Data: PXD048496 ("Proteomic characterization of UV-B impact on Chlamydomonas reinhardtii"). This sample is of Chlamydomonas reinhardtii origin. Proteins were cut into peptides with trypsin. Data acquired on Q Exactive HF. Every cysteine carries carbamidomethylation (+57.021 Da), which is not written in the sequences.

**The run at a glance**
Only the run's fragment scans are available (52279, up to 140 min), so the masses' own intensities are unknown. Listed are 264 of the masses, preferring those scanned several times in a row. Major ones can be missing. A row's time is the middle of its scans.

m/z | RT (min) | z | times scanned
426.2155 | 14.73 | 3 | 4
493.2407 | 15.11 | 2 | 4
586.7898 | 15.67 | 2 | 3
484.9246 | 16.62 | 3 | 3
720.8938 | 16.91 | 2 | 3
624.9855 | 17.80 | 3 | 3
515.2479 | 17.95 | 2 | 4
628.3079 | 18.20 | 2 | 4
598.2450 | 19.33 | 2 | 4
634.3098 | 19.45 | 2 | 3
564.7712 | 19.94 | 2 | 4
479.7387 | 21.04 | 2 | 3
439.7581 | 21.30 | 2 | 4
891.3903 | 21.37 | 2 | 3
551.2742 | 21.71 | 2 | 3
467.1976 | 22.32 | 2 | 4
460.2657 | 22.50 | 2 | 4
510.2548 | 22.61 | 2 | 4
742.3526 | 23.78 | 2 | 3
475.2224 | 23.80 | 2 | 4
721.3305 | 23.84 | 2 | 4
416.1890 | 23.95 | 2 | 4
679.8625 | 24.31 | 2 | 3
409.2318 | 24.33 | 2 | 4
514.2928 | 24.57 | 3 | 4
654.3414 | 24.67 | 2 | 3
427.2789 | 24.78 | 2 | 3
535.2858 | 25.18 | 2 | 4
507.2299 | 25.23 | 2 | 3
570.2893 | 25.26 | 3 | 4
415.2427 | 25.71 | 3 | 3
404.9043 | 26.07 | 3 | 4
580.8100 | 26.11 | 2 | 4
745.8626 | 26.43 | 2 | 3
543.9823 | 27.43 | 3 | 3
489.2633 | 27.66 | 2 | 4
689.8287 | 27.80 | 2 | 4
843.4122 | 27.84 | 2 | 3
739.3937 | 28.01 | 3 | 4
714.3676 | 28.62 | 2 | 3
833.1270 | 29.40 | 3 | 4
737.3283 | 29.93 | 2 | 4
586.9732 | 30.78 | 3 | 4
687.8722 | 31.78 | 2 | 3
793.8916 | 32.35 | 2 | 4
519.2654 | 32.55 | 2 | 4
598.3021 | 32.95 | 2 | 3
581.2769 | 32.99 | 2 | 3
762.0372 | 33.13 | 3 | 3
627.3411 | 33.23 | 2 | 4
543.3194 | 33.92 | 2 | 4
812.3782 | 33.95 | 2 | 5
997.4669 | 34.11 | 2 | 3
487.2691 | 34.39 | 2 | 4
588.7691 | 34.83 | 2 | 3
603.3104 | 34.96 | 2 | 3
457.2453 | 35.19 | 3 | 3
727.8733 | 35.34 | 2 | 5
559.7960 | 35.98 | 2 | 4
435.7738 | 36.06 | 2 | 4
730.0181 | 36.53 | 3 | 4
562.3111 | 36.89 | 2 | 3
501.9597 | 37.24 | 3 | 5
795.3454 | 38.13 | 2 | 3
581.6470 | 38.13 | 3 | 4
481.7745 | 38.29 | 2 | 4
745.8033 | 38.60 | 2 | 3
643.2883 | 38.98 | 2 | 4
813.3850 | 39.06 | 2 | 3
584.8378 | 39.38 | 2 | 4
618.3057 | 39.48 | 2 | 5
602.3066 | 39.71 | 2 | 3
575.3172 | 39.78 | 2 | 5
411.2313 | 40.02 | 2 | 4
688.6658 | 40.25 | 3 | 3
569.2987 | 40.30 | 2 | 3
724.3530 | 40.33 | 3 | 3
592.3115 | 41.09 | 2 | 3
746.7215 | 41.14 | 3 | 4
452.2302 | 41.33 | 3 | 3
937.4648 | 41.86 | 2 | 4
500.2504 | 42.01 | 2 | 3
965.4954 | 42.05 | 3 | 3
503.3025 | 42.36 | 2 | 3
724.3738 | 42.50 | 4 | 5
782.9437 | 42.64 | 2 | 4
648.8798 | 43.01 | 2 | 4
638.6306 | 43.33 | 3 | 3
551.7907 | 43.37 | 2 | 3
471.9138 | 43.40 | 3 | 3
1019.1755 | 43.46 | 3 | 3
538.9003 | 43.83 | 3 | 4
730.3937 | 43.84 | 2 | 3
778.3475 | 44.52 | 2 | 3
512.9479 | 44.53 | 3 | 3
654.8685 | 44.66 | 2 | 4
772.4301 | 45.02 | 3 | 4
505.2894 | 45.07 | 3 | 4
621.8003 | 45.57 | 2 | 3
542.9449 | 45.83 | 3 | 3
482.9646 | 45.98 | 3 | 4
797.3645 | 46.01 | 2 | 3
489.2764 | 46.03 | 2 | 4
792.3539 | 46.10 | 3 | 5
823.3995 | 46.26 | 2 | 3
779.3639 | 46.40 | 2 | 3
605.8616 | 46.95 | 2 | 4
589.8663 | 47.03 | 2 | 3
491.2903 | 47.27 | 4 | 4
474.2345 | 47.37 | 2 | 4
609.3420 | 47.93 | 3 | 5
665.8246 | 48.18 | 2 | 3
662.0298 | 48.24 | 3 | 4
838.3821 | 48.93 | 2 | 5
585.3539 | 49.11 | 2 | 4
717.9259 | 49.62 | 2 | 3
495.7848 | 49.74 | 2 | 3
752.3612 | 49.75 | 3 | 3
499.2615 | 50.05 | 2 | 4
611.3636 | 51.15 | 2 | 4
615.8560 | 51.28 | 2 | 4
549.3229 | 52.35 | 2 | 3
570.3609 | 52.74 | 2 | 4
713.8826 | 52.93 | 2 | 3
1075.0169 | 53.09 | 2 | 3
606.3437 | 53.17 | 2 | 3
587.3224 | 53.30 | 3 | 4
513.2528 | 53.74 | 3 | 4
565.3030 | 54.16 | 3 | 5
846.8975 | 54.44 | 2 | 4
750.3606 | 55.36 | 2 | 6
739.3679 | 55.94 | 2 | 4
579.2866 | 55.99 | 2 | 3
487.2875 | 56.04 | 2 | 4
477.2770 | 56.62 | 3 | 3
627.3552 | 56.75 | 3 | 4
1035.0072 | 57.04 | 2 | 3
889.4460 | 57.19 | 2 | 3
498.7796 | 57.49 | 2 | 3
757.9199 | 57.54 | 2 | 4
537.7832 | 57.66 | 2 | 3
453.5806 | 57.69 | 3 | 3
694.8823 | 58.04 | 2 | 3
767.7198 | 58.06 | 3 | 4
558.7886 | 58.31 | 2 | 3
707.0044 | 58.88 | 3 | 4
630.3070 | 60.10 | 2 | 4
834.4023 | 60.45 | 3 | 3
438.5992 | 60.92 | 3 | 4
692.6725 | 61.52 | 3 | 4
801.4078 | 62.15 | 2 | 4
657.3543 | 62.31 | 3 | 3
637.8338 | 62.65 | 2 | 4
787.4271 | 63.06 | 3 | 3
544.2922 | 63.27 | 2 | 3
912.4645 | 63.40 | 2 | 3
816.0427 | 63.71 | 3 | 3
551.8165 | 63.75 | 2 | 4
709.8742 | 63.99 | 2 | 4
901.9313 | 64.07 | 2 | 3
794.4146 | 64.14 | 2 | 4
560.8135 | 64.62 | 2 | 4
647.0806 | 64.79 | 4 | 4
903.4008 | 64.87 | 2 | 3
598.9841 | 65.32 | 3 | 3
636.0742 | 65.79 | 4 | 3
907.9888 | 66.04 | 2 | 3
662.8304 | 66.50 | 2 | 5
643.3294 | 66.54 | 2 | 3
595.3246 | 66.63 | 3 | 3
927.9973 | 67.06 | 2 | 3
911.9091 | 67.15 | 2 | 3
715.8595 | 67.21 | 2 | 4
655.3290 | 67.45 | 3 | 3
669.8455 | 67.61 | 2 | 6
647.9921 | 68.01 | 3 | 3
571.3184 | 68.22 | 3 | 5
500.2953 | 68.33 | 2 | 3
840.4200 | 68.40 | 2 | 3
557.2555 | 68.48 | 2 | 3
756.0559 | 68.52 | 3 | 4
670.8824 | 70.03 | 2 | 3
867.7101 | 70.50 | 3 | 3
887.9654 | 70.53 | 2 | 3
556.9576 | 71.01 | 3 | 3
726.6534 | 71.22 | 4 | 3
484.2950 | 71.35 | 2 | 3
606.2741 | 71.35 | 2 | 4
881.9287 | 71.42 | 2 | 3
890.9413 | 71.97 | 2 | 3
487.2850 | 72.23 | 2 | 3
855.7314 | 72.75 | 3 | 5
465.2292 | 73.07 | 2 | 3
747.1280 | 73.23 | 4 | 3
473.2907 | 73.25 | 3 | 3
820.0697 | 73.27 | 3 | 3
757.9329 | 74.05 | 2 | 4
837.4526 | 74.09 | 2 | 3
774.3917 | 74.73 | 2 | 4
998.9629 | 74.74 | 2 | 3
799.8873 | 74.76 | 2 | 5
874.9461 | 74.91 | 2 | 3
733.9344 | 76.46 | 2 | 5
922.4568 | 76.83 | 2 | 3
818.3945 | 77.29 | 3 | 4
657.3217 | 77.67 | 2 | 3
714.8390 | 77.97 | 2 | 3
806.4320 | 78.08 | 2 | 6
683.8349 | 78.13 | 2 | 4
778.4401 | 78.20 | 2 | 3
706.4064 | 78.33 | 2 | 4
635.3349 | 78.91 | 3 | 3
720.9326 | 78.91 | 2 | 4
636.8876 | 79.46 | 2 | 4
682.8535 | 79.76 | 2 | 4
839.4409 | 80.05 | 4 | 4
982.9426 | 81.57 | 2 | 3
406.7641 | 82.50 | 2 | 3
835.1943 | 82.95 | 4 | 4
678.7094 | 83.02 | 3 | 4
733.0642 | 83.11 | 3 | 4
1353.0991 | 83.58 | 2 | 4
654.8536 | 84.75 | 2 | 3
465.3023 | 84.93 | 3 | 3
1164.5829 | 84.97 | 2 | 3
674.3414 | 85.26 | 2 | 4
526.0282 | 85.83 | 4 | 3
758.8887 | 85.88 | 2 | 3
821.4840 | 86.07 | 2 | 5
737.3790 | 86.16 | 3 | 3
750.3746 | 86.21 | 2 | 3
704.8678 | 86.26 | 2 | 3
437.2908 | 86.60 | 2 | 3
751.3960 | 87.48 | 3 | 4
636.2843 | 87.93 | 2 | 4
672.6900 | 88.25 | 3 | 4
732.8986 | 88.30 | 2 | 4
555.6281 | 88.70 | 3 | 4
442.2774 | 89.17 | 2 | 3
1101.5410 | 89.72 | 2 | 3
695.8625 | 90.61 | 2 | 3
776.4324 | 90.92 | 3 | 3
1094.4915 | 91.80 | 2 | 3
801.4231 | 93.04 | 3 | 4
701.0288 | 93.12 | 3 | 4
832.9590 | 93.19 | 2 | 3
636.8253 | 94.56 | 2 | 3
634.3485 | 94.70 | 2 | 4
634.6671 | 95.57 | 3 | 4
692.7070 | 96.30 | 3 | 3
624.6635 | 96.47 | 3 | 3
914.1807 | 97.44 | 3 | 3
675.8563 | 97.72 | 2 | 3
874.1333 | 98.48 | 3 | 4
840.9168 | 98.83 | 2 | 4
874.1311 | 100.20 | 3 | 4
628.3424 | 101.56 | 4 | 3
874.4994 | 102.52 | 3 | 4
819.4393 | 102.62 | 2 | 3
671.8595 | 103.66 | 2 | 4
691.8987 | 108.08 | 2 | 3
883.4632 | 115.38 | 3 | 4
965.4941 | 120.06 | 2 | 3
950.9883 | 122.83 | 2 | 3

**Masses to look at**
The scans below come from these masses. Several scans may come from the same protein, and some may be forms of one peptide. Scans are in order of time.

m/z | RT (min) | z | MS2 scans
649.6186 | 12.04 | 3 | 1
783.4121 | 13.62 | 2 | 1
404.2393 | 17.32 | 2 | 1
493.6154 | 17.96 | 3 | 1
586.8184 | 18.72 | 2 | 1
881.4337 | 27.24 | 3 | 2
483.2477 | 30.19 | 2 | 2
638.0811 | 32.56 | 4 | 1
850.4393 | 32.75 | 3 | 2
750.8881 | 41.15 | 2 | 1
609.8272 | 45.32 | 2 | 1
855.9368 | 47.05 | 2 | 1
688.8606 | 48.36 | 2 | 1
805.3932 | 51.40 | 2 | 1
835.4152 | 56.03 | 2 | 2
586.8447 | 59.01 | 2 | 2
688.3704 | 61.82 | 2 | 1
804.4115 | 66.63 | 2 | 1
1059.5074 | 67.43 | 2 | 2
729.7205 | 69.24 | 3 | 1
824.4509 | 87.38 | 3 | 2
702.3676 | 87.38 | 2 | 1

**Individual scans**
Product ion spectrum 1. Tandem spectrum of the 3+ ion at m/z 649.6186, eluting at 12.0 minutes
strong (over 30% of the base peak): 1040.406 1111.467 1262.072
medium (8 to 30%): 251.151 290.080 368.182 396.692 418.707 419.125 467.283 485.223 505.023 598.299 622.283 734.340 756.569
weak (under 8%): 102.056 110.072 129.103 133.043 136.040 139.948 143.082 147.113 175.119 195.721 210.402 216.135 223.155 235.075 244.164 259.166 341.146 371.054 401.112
Fragment annotation: 147.113 [y1 +K], 622.283 [y5], 1040.406 [y8 +CEE], 235.075 [b2 +SM[+15.9949]], 485.223 [b4 +LH], 598.299 [b5 +I], 368.182 [b6(2+) +H], 418.707 [b7(2+) +T], 129.103 [y1-H2O], 216.135 [y2-H2O], 223.155 [LH-CO internal], 251.151 [LH internal], 290.080 [CE internal], 401.112 [CEE-H2O internal], 419.125 [CEE internal], 102.056 [imm. E], 110.072 [imm. H], 133.043 [imm. C(cam)]
Assignment: SM[+15.9949]LHIHTACEECEVSK
Match probability: 99%
Protein: Tr-type G domain-containing protein (CHLRE_06g284750v5, A0A2K3DPW5)

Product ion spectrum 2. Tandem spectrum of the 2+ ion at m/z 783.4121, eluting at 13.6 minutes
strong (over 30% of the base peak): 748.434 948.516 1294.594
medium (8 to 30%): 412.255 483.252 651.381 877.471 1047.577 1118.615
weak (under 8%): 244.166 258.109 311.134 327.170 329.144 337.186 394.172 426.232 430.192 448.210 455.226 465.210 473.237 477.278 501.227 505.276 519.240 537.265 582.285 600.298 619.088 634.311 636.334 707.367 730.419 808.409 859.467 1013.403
Fragment annotation: 244.166 [y2 +PK], 412.255 [y4 +PA], 651.381 [y7 +PAA], 748.434 [y8 +P], 877.471 [y9 +E], 948.516 [y10 +A], 1047.577 [y11 +V], 1118.615 [y12 +A], 448.210 [b5], 519.240 [b6 +A], 859.467 [y9-H2O], 258.109 [b3-H2O], 329.144 [b4-H2O], 430.192 [b5-H2O], 501.227 [b6-H2O], 600.298 [b7-H2O], 337.186 [PPAA internal], 505.276 [PPAAPA internal]
Assignment: SSTATAVAEPPAAPAPK
Match probability: 99%
Protein: Lhc-like protein Lhl4 (Lhl4, Q5W9T0)

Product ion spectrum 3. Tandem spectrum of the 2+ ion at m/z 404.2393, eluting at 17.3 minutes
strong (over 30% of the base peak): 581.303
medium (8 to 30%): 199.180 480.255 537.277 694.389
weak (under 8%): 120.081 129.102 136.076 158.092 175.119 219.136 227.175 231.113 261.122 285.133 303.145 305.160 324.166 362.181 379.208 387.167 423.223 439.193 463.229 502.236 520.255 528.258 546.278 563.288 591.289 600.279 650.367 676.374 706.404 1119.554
Fragment annotation: 175.119 [y1 +R], 379.208 [y3 +GF], 480.255 [y4 +T], 581.303 [y5 +T], 694.389 [y6 +I], 227.175 [b2 +II], 158.092 [y1-NH3], 305.160 [y2-NH3], 362.181 [y3-NH3], 463.229 [y4-NH3], 563.288 [y5-H2O], 676.374 [y6-H2O], 199.180 [a2], 120.081 [imm. F]
Assignment: IITTGFR
Match probability: 99%
Protein: Obg-like ATPase 1 (CHLRE_02g104900v5, A8I495)

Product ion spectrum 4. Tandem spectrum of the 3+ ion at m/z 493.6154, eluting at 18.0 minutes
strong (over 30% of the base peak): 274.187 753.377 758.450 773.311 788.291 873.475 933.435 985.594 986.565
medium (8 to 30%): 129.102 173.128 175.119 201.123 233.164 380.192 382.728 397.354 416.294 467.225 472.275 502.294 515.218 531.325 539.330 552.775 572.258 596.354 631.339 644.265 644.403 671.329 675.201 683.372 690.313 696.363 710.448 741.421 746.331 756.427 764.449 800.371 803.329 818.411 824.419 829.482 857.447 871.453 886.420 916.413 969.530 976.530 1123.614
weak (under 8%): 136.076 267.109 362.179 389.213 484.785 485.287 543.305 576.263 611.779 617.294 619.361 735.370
Fragment annotation: 175.119 [y1 +R], 274.187 [y2 +V], 389.213 [y3 +D], 502.294 [y4 +I], 631.339 [y5 +E], 873.475 [y7 +NK], 986.565 [y8 +L], 1123.614 [y9 +H], 683.372 [y11(2+) +LE], 741.421 [y6-H2O], 969.530 [y8-NH3], 484.785 [y8-H2O(2+)], 362.179 [LEH-H2O internal], 380.192 [LEH internal], 485.287 [y8-H2O(2+) 13C]
Assignment: ILEHLNKEIDVR
Match probability: 99%
Protein: Obg-like ATPase 1 (CHLRE_02g104900v5, A8I495)

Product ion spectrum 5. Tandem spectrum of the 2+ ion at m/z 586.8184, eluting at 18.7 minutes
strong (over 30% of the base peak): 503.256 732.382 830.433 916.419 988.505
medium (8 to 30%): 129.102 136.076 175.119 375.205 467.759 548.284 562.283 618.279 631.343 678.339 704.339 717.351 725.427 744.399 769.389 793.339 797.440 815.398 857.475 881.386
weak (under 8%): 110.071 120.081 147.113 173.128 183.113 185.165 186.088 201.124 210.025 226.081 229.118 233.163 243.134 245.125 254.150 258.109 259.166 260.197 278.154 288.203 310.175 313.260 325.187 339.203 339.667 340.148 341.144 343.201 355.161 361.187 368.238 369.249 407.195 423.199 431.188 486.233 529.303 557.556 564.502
Fragment annotation: 175.119 [y1 +R], 503.256 [y5], 618.279 [y6 +D], 717.351 [y7 +V], 830.433 [y8 +L], 988.505 [y10 +AS], 343.201 [b4], 486.233 [y5-NH3], 325.187 [b4-H2O]
Assignment: LAASLVDPSSGR
Match probability: 99%
Protein: Aldose 1-epimerase (CHLRE_06g262050v5, A8HXA9)

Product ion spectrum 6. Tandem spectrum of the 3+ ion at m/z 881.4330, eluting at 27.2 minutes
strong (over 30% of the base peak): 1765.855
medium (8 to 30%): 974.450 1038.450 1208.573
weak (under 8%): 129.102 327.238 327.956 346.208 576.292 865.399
Fragment annotation: 346.208 [y3 +AQK], 576.292 [y5 +TE], 1038.450 [y10], 327.238 [b3 +VKV], 129.102 [y1-H2O], 974.450 [y10-CH4SO]
Assignment: VKVVAGFAENQQYGLGGNSM[+15.9949]TEAQK
Match probability: 60%
Other contenders: none of these (confidence 40%)
Protein: Uncharacterized protein (CHLRE_07g315150v5, A8I686), if the peptide is right

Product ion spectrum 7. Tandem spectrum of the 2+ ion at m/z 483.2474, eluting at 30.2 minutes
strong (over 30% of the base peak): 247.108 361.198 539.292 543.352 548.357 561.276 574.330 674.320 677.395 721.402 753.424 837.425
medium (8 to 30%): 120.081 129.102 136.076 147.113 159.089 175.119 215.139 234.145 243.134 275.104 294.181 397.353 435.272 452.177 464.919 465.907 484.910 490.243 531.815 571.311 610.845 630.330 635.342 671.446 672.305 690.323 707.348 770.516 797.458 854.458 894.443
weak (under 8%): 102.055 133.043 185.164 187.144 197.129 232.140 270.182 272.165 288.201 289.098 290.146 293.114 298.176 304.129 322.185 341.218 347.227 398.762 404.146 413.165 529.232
Fragment annotation: 175.119 [y1 +R], 288.201 [y2 +L], 435.272 [y3 +F], 548.357 [y4 +L], 677.395 [y5 +E], 837.425 [y6 +C], 894.443 [y7 +G], 289.098 [b3 +AGC], 102.055 [imm. E], 120.081 [imm. F], 133.043 [imm. C(cam)]
Assignment: AGCELFLR
Match probability: 99%
Protein: Translation initiation factor eIF2B subunit alpha (CHLRE_16g687518v5, A0A2K3CW67)

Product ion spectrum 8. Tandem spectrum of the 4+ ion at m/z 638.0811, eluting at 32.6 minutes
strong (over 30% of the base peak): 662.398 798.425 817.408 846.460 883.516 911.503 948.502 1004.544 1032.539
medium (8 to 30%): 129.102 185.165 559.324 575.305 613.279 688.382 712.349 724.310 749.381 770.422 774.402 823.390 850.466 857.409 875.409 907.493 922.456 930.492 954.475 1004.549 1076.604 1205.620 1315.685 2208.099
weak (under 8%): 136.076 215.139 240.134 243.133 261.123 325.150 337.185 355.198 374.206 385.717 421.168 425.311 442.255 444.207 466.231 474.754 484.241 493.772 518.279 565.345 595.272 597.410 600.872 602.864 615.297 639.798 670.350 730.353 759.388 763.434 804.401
Fragment annotation: 518.279 [y4], 575.305 [y5 +G], 688.382 [y6 +I], 948.502 [y8 +PY], 474.754 [y8(2+)], 1076.604 [y9 +K], 1205.620 [y10 +E], 798.425 [y13(2+) +VYQ], 2208.099 [y18], 817.408 [y20(3+) +LE], 954.475 [b8], 243.133 [y2-H2O], 930.492 [y8-H2O], 1315.685 [y11-H2O], 922.456 [b15-H2O(2+)], 185.165 [a2], 337.185 [EPK-H2O internal], 355.198 [EPK internal], 374.206 [PYI internal], 421.168 [YQE internal], 444.207 [GKEE internal], 484.241 [EPKE internal], 559.324 [PYIGK internal], 613.279 [PKEEE internal], 712.349 [PKEEEV internal], 136.076 [imm. Y]
Assignment: VLEPKEEEVYQEKPYIGKEEL
Match probability: 90%
Protein: 40S ribosomal protein S3 (CHLRE_02g102250v5, A0A2K3E2C7)

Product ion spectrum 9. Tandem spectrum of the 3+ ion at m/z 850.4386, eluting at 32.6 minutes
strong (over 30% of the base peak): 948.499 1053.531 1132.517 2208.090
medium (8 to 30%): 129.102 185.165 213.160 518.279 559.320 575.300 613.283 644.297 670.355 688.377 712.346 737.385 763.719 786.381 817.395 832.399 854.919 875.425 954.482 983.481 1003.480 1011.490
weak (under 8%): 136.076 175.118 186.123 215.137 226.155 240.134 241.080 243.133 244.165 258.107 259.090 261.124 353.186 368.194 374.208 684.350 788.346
The same neutral mass as scan 8, at another charge and at about the same time. Shared peaks include scan 8's b8, y4, y5, y6, y8 and y18.
Fragment annotation: 518.279 [y4], 575.300 [y5 +G], 688.377 [y6 +I], 948.499 [y8 +PY], 2208.090 [y18], 213.160 [b2 +VL], 954.482 [b8], 1053.531 [b9 +V], 243.133 [y2-H2O], 983.481 [y16-NH3(2+)], 185.165 [a2], 186.123 [GK internal], 226.155 [PK internal], 241.080 [EE-H2O internal], 258.107 [QE internal], 259.090 [EE internal], 261.124 [PY internal], 374.208 [PYI internal], 559.320 [PYIGK internal], 613.283 [PKEEE internal], 712.346 [PKEEEV internal], 136.076 [imm. Y]
Assignment: VLEPKEEEVYQEKPYIGKEEL
Match probability: 90%
Protein: 40S ribosomal protein S3 (CHLRE_02g102250v5, A0A2K3E2C7)

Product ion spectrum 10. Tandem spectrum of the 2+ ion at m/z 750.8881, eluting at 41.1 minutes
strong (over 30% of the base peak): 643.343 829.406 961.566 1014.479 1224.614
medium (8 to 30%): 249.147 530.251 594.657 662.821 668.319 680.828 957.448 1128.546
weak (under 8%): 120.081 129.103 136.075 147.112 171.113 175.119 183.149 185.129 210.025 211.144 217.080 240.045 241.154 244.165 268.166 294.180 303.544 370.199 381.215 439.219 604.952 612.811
Fragment annotation: 175.119 [y1 +R], 530.251 [y4 +PEE], 643.343 [y5 +L], 829.406 [y7 +AD], 957.448 [y8 +Q], 1014.479 [y9 +G], 1224.614 [y11 +PL], 612.811 [y11(2+)], 171.113 [LG internal], 183.149 [PL-CO internal], 211.144 [PL internal], 268.166 [PLG internal], 136.075 [imm. Y]
Assignment: LYPLGQADLPEER
Match probability: 99%
Protein: Translation initiation factor eIF2B subunit alpha (CHLRE_16g687518v5, A0A2K3CW67)

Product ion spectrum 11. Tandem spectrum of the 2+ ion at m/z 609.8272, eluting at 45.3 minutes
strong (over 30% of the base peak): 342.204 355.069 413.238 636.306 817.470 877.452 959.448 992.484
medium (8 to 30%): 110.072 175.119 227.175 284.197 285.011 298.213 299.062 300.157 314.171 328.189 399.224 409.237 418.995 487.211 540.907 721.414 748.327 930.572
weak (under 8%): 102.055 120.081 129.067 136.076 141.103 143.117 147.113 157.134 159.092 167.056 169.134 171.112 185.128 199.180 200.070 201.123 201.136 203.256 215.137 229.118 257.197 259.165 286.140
Fragment annotation: none made
Assignment: none found

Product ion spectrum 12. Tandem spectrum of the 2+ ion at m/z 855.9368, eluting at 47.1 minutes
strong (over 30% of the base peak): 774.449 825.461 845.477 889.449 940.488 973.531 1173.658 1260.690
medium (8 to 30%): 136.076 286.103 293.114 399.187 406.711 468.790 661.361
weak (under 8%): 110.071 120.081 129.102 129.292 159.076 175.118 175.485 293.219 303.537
Fragment annotation: 175.118 [y1 +R], 661.361 [y6], 774.449 [y7 +L], 845.477 [y8 +A], 973.531 [y9 +Q], 1173.658 [y11 +SL], 1260.690 [y12 +S], 159.076 [b2 +SA], 293.114 [YE internal], 136.076 [imm. Y]
Assignment: SAYESSLQALNSATLR
Match probability: 99%
Protein: ATP citrate synthase (CHLRE_02g088600v5, A0A2K3E135)

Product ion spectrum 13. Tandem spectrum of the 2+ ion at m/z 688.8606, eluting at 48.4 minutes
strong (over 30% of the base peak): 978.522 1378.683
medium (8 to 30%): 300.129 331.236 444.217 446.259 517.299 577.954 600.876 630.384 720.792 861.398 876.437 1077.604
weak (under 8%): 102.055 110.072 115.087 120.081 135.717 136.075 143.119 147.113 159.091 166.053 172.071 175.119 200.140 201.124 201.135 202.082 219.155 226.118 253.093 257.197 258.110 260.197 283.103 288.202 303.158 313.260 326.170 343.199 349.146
Fragment annotation: 147.113 [y1 +K], 260.197 [y2 +I], 331.236 [y3 +A], 446.259 [y4 +N[+0.9840]], 517.299 [y5 +A], 630.384 [y6 +L], 978.522 [y9 +SNF], 1077.604 [y10 +V], 172.071 [b2 +GN], 300.129 [b3 +Q], 283.103 [b3-NH3], 202.082 [SN internal], 258.110 [AN[+0.9840]A internal], 120.081 [imm. F]
Assignment: GNQVSNFLAN[+0.9840]AIK
Match probability: 99%
Protein: Uncharacterized protein (CHLRE_03g146167v5, A8J2X8)

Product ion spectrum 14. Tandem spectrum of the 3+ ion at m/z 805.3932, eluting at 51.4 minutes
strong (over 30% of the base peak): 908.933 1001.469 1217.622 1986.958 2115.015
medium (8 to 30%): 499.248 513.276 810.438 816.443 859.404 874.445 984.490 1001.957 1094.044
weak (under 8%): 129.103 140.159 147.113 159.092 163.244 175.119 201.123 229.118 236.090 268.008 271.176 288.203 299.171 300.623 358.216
Fragment annotation: 175.119 [y1 +R], 859.404 [y14(2+)], 908.933 [y15(2+) +V], 1986.958 [y17 +AV], 2115.015 [y19 +GA], 229.118 [b2 +DI], 499.248 [b6], 201.123 [a2], 299.171 [GAAV internal]
Assignment: DIAGAAVVGPLPERECENDVFR
Match probability: 90%
Protein: DUF155 domain-containing protein (CHLRE_08g374950v5, A0A2K3DHM3)

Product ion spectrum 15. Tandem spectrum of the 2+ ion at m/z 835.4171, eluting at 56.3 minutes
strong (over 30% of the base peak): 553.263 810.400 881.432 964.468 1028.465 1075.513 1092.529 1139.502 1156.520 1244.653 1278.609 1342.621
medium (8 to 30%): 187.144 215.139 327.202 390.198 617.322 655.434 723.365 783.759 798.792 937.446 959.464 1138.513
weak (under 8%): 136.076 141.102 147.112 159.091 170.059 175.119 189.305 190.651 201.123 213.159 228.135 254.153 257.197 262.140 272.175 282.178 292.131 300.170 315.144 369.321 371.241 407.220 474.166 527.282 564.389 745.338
Fragment annotation: 147.112 [y1 +K], 262.140 [y2 +D], 390.198 [y3 +Q], 553.263 [y4 +Y], 723.365 [y6 +GL], 810.400 [y7 +S], 881.432 [y8 +A], 1028.465 [y9 +M[+15.9949]], 1156.520 [y10 +Q], 1342.621 [y11 +W], 215.139 [b2 +TL], 964.468 [y9-CH4SO], 1092.529 [y10-CH4SO], 1138.513 [y10-H2O], 1139.502 [y10-NH3], 1278.609 [y11-CH4SO], 187.144 [a2], 272.175 [IW-CO internal], 292.131 [YQ internal], 300.170 [IW internal], 315.144 [WQ internal], 136.076 [imm. Y], 159.091 [imm. W]
Assignment: TLIWQM[+15.9949]ASGLYQDK
Match probability: 99%
Protein: Uncharacterized protein (CHLRE_03g146167v5, A8J2X8)

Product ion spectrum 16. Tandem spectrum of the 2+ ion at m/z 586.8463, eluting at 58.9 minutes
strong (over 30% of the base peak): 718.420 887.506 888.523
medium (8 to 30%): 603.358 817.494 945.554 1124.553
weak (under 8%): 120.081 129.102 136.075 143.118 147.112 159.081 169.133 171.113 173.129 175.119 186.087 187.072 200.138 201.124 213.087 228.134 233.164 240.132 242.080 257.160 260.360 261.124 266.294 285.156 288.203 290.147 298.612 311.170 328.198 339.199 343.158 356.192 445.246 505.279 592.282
Fragment annotation: 175.119 [y1 +R], 288.203 [y2 +L], 718.420 [y6], 817.494 [y7 +V], 888.523 [y8 +A], 186.087 [b3 +GAG], 285.156 [b4 +V], 356.192 [b5 +A], 505.279 [y4-NH3], 603.358 [y5-H2O], 257.160 [a4], 328.198 [a5], 143.118 [VA-CO internal], 171.113 [VA internal], 173.129 [SL-CO internal], 201.124 [SL internal], 228.134 [AGV internal], 120.081 [imm. F]
Assignment: GAGVAVPVFSLR
Match probability: 90%
Protein: 4-alpha-glucanotransferase (CHLRE_02g095126v5, A0A2K3E1T5)

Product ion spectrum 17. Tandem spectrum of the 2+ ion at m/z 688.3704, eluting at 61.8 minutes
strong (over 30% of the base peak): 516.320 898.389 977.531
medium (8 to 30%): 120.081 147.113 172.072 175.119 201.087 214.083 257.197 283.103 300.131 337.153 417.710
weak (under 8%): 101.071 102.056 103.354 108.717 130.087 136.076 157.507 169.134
Compared with scan 13, the neutral mass is about 0.98 Da lighter. Shared peaks include scan 13's b2, b3 and y1. Shifted by that mass: that scan's y5 to 516.320, y9 to 977.531.
Fragment annotation: 147.113 [y1 +K], 516.320 [y5], 977.531 [y9], 172.072 [b2 +GN], 300.131 [b3 +Q], 130.087 [y1-NH3], 283.103 [b3-NH3], 101.071 [imm. Q], 120.081 [imm. F]
Assignment: GNQVSNFLANAIK
Match probability: 90%
Protein: Uncharacterized protein (CHLRE_03g146167v5, A8J2X8)

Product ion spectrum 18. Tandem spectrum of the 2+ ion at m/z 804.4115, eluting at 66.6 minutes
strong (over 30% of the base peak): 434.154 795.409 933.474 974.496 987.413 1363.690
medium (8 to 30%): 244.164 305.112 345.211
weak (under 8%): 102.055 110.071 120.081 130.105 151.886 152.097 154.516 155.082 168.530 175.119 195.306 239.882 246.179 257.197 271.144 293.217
Fragment annotation: 246.179 [y2 +VK], 933.474 [y9], 305.112 [b2 +[+27.9949]-FE], 434.154 [b3 +E], 974.496 [b8], 795.409 [precursor-H2O(2+)], 102.055 [imm. E], 120.081 [imm. F]
Assignment: [+27.9949]-FEELKELGTESAVK
Match probability: 40%
Other contenders: none of these (confidence 60%)
Protein: Obg-like ATPase 1 (CHLRE_02g104900v5, A8I495), if the peptide is right

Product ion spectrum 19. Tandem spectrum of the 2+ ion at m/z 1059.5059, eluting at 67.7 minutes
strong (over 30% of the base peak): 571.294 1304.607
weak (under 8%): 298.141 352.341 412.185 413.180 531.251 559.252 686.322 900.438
Fragment annotation: 571.294 [y5], 686.322 [y6 +D], 900.438 [y8 +TI], 1304.607 [y11 +PFC], 298.141 [PAE internal], 412.185 [PAEN internal], 559.252 [PAENF internal]
Assignment: VGVPAENFPFCTIDPNNAR
Match probability: 60%
Other contenders: none of these (confidence 40%)
Protein: Obg-like ATPase 1 (CHLRE_02g104900v5, A8I495), if the peptide is right

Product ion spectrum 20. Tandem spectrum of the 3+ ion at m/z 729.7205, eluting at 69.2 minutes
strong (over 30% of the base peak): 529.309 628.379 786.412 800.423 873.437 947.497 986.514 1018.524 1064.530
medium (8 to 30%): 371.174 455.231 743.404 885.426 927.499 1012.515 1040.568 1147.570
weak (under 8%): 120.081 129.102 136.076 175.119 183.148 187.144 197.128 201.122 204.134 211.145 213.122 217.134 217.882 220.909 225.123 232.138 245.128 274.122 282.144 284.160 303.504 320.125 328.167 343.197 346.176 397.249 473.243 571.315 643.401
Fragment annotation: 175.119 [y1 +R], 232.138 [y2 +G], 529.309 [y5 +PSL], 628.379 [y6 +V], 743.404 [y7 +D], 800.423 [y8 +G], 947.497 [y9 +F], 1018.524 [y10 +A], 1147.570 [y11 +E], 927.499 [b8], 1040.568 [b9 +I], 197.128 [b2-H2O], 187.144 [a2], 183.148 [PI-CO internal], 201.122 [TV internal], 211.145 [PI internal], 274.122 [IC internal], 284.160 [VPS internal], 320.125 [FGD internal], 343.197 [VDK internal], 371.174 [PIC internal], 120.081 [imm. F]
Assignment: ITVDKPICIEAFGDVPSLGR
Match probability: 99%
Protein: Tr-type G domain-containing protein (CHLRE_06g284750v5, A0A2K3DPW5)

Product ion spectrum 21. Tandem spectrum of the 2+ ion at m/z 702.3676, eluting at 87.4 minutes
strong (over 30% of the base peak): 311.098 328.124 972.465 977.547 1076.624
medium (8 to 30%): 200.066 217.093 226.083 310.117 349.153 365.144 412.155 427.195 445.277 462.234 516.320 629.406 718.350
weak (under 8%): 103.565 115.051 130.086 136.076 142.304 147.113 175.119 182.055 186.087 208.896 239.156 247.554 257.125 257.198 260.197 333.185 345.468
Compared with scan 17, this peptide measures about 27.99 Da heavier. The peaks in common include scan 17's y1, y5 and y9. Shifted by that mass: that scan's b2 to 200.066, b3 to 328.124.
Fragment annotation: 147.113 [y1 +K], 260.197 [y2 +I], 445.277 [y4 +NA], 516.320 [y5 +A], 629.406 [y6 +L], 977.547 [y9 +SNF], 1076.624 [y10 +V], 200.066 [b2 +[+27.9949]-GN], 328.124 [b3 +Q], 427.195 [b4 +V], 130.086 [y1-NH3], 182.055 [b2-H2O], 310.117 [b3-H2O], 311.098 [b3-NH3], 186.087 [AN internal], 257.125 [ANA internal], 349.153 [SNF internal], 462.234 [SNFL internal]
Assignment: [+27.9949]-GNQVSNFLANAIK
Match probability: 80%
Other contenders: none of these (confidence 20%)
Protein: Uncharacterized protein (CHLRE_03g146167v5, A8J2X8), if the peptide is right

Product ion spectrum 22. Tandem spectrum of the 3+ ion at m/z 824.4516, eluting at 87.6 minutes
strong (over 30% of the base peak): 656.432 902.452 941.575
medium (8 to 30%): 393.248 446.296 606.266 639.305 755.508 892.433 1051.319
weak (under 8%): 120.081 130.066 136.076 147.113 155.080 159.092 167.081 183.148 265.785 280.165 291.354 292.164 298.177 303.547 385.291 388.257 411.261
Fragment annotation: 147.113 [y1 +K], 446.296 [y4 +SIV], 656.432 [y6 +PL], 755.508 [y7 +V], 941.575 [y8 +W], 292.164 [b2 +YK], 155.080 [GP internal], 280.165 [PSL-H2O internal], 298.177 [PSL internal], 411.261 [PLSI internal], 136.076 [imm. Y], 159.092 [imm. W]
Assignment: YKDPQLNAM[+15.9949]VGPSLWVPLSIVK
Match probability: 90%
Protein: Uncharacterized protein (CHLRE_03g146167v5, A8J2X8)

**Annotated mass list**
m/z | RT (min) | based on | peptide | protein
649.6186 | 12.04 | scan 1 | SM[+15.9949]LHIHTACEECEVSK | Tr-type G domain-containing protein (A0A2K3DPW5)
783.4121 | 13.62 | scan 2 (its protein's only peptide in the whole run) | SSTATAVAEPPAAPAPK | Lhl4 (rests on one peptide)
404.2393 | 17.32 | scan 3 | IITTGFR | Obg-like ATPase 1 (A8I495)
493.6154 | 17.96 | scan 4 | ILEHLNKEIDVR | Obg-like ATPase 1 (A8I495)
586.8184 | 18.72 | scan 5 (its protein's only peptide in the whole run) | LAASLVDPSSGR | Aldose 1-epimerase (A8HXA9) (rests on one peptide)
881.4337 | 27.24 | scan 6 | VKVVAGFAENQQYGLGGNSM[+15.9949]TEAQK (uncertain) | Uncharacterized protein (A8I686), if the peptide is right
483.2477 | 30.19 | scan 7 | AGCELFLR | Translation initiation factor eIF2B subunit alpha (A0A2K3CW67)
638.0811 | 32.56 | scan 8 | VLEPKEEEVYQEKPYIGKEEL | 40S ribosomal protein S3 (A0A2K3E2C7)
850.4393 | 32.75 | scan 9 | VLEPKEEEVYQEKPYIGKEEL | 40S ribosomal protein S3 (A0A2K3E2C7)
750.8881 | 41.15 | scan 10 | LYPLGQADLPEER | Translation initiation factor eIF2B subunit alpha (A0A2K3CW67)
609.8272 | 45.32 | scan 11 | unassigned | -
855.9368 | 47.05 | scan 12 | SAYESSLQALNSATLR | ATP citrate synthase (A0A2K3E135)
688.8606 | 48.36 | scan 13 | GNQVSNFLAN[+0.9840]AIK | Uncharacterized protein (A8J2X8)
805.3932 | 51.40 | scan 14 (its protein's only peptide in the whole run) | DIAGAAVVGPLPERECENDVFR | DUF155 domain-containing protein (A0A2K3DHM3) (rests on one peptide)
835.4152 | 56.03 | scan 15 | TLIWQM[+15.9949]ASGLYQDK | Uncharacterized protein (A8J2X8)
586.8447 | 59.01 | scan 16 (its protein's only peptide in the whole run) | GAGVAVPVFSLR | 4-alpha-glucanotransferase (A0A2K3E1T5) (rests on one peptide)
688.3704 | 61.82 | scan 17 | GNQVSNFLANAIK | Uncharacterized protein (A8J2X8)
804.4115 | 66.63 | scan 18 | [+27.9949]-FEELKELGTESAVK (only a guess) | Obg-like ATPase 1 (A8I495), if the peptide is right
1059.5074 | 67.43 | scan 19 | VGVPAENFPFCTIDPNNAR (uncertain) | Obg-like ATPase 1 (A8I495), if the peptide is right
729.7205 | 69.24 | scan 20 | ITVDKPICIEAFGDVPSLGR | Tr-type G domain-containing protein (A0A2K3DPW5)
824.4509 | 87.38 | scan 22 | YKDPQLNAM[+15.9949]VGPSLWVPLSIVK | Uncharacterized protein (A8J2X8)
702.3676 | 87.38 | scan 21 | [+27.9949]-GNQVSNFLANAIK (uncertain) | Uncharacterized protein (A8J2X8), if the peptide is right

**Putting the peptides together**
- Scans 1 and 20: 2 peptides of Tr-type G domain-containing protein (CHLRE_06g284750v5, A0A2K3DPW5). These scans cover residues 490-505 and 533-552 of its 574 residues.
- Scans 3 and 4: 2 peptides of Obg-like ATPase 1 (CHLRE_02g104900v5, A8I495). These scans cover residues 188-199 and 291-297 of its 391 residues. Scans 18 and 19 may belong here too.
- Scans 7 and 10: 2 peptides of Translation initiation factor eIF2B subunit alpha (CHLRE_16g687518v5, A0A2K3CW67). These scans cover residues 99-106 and 271-283 of its 335 residues.
- Scans 13, 15, 17 and 22: 3 peptides of Uncharacterized protein (CHLRE_03g146167v5, A8J2X8). These scans cover residues 88-122 and 133-146 of its 223 residues. Scan 21 may belong here too.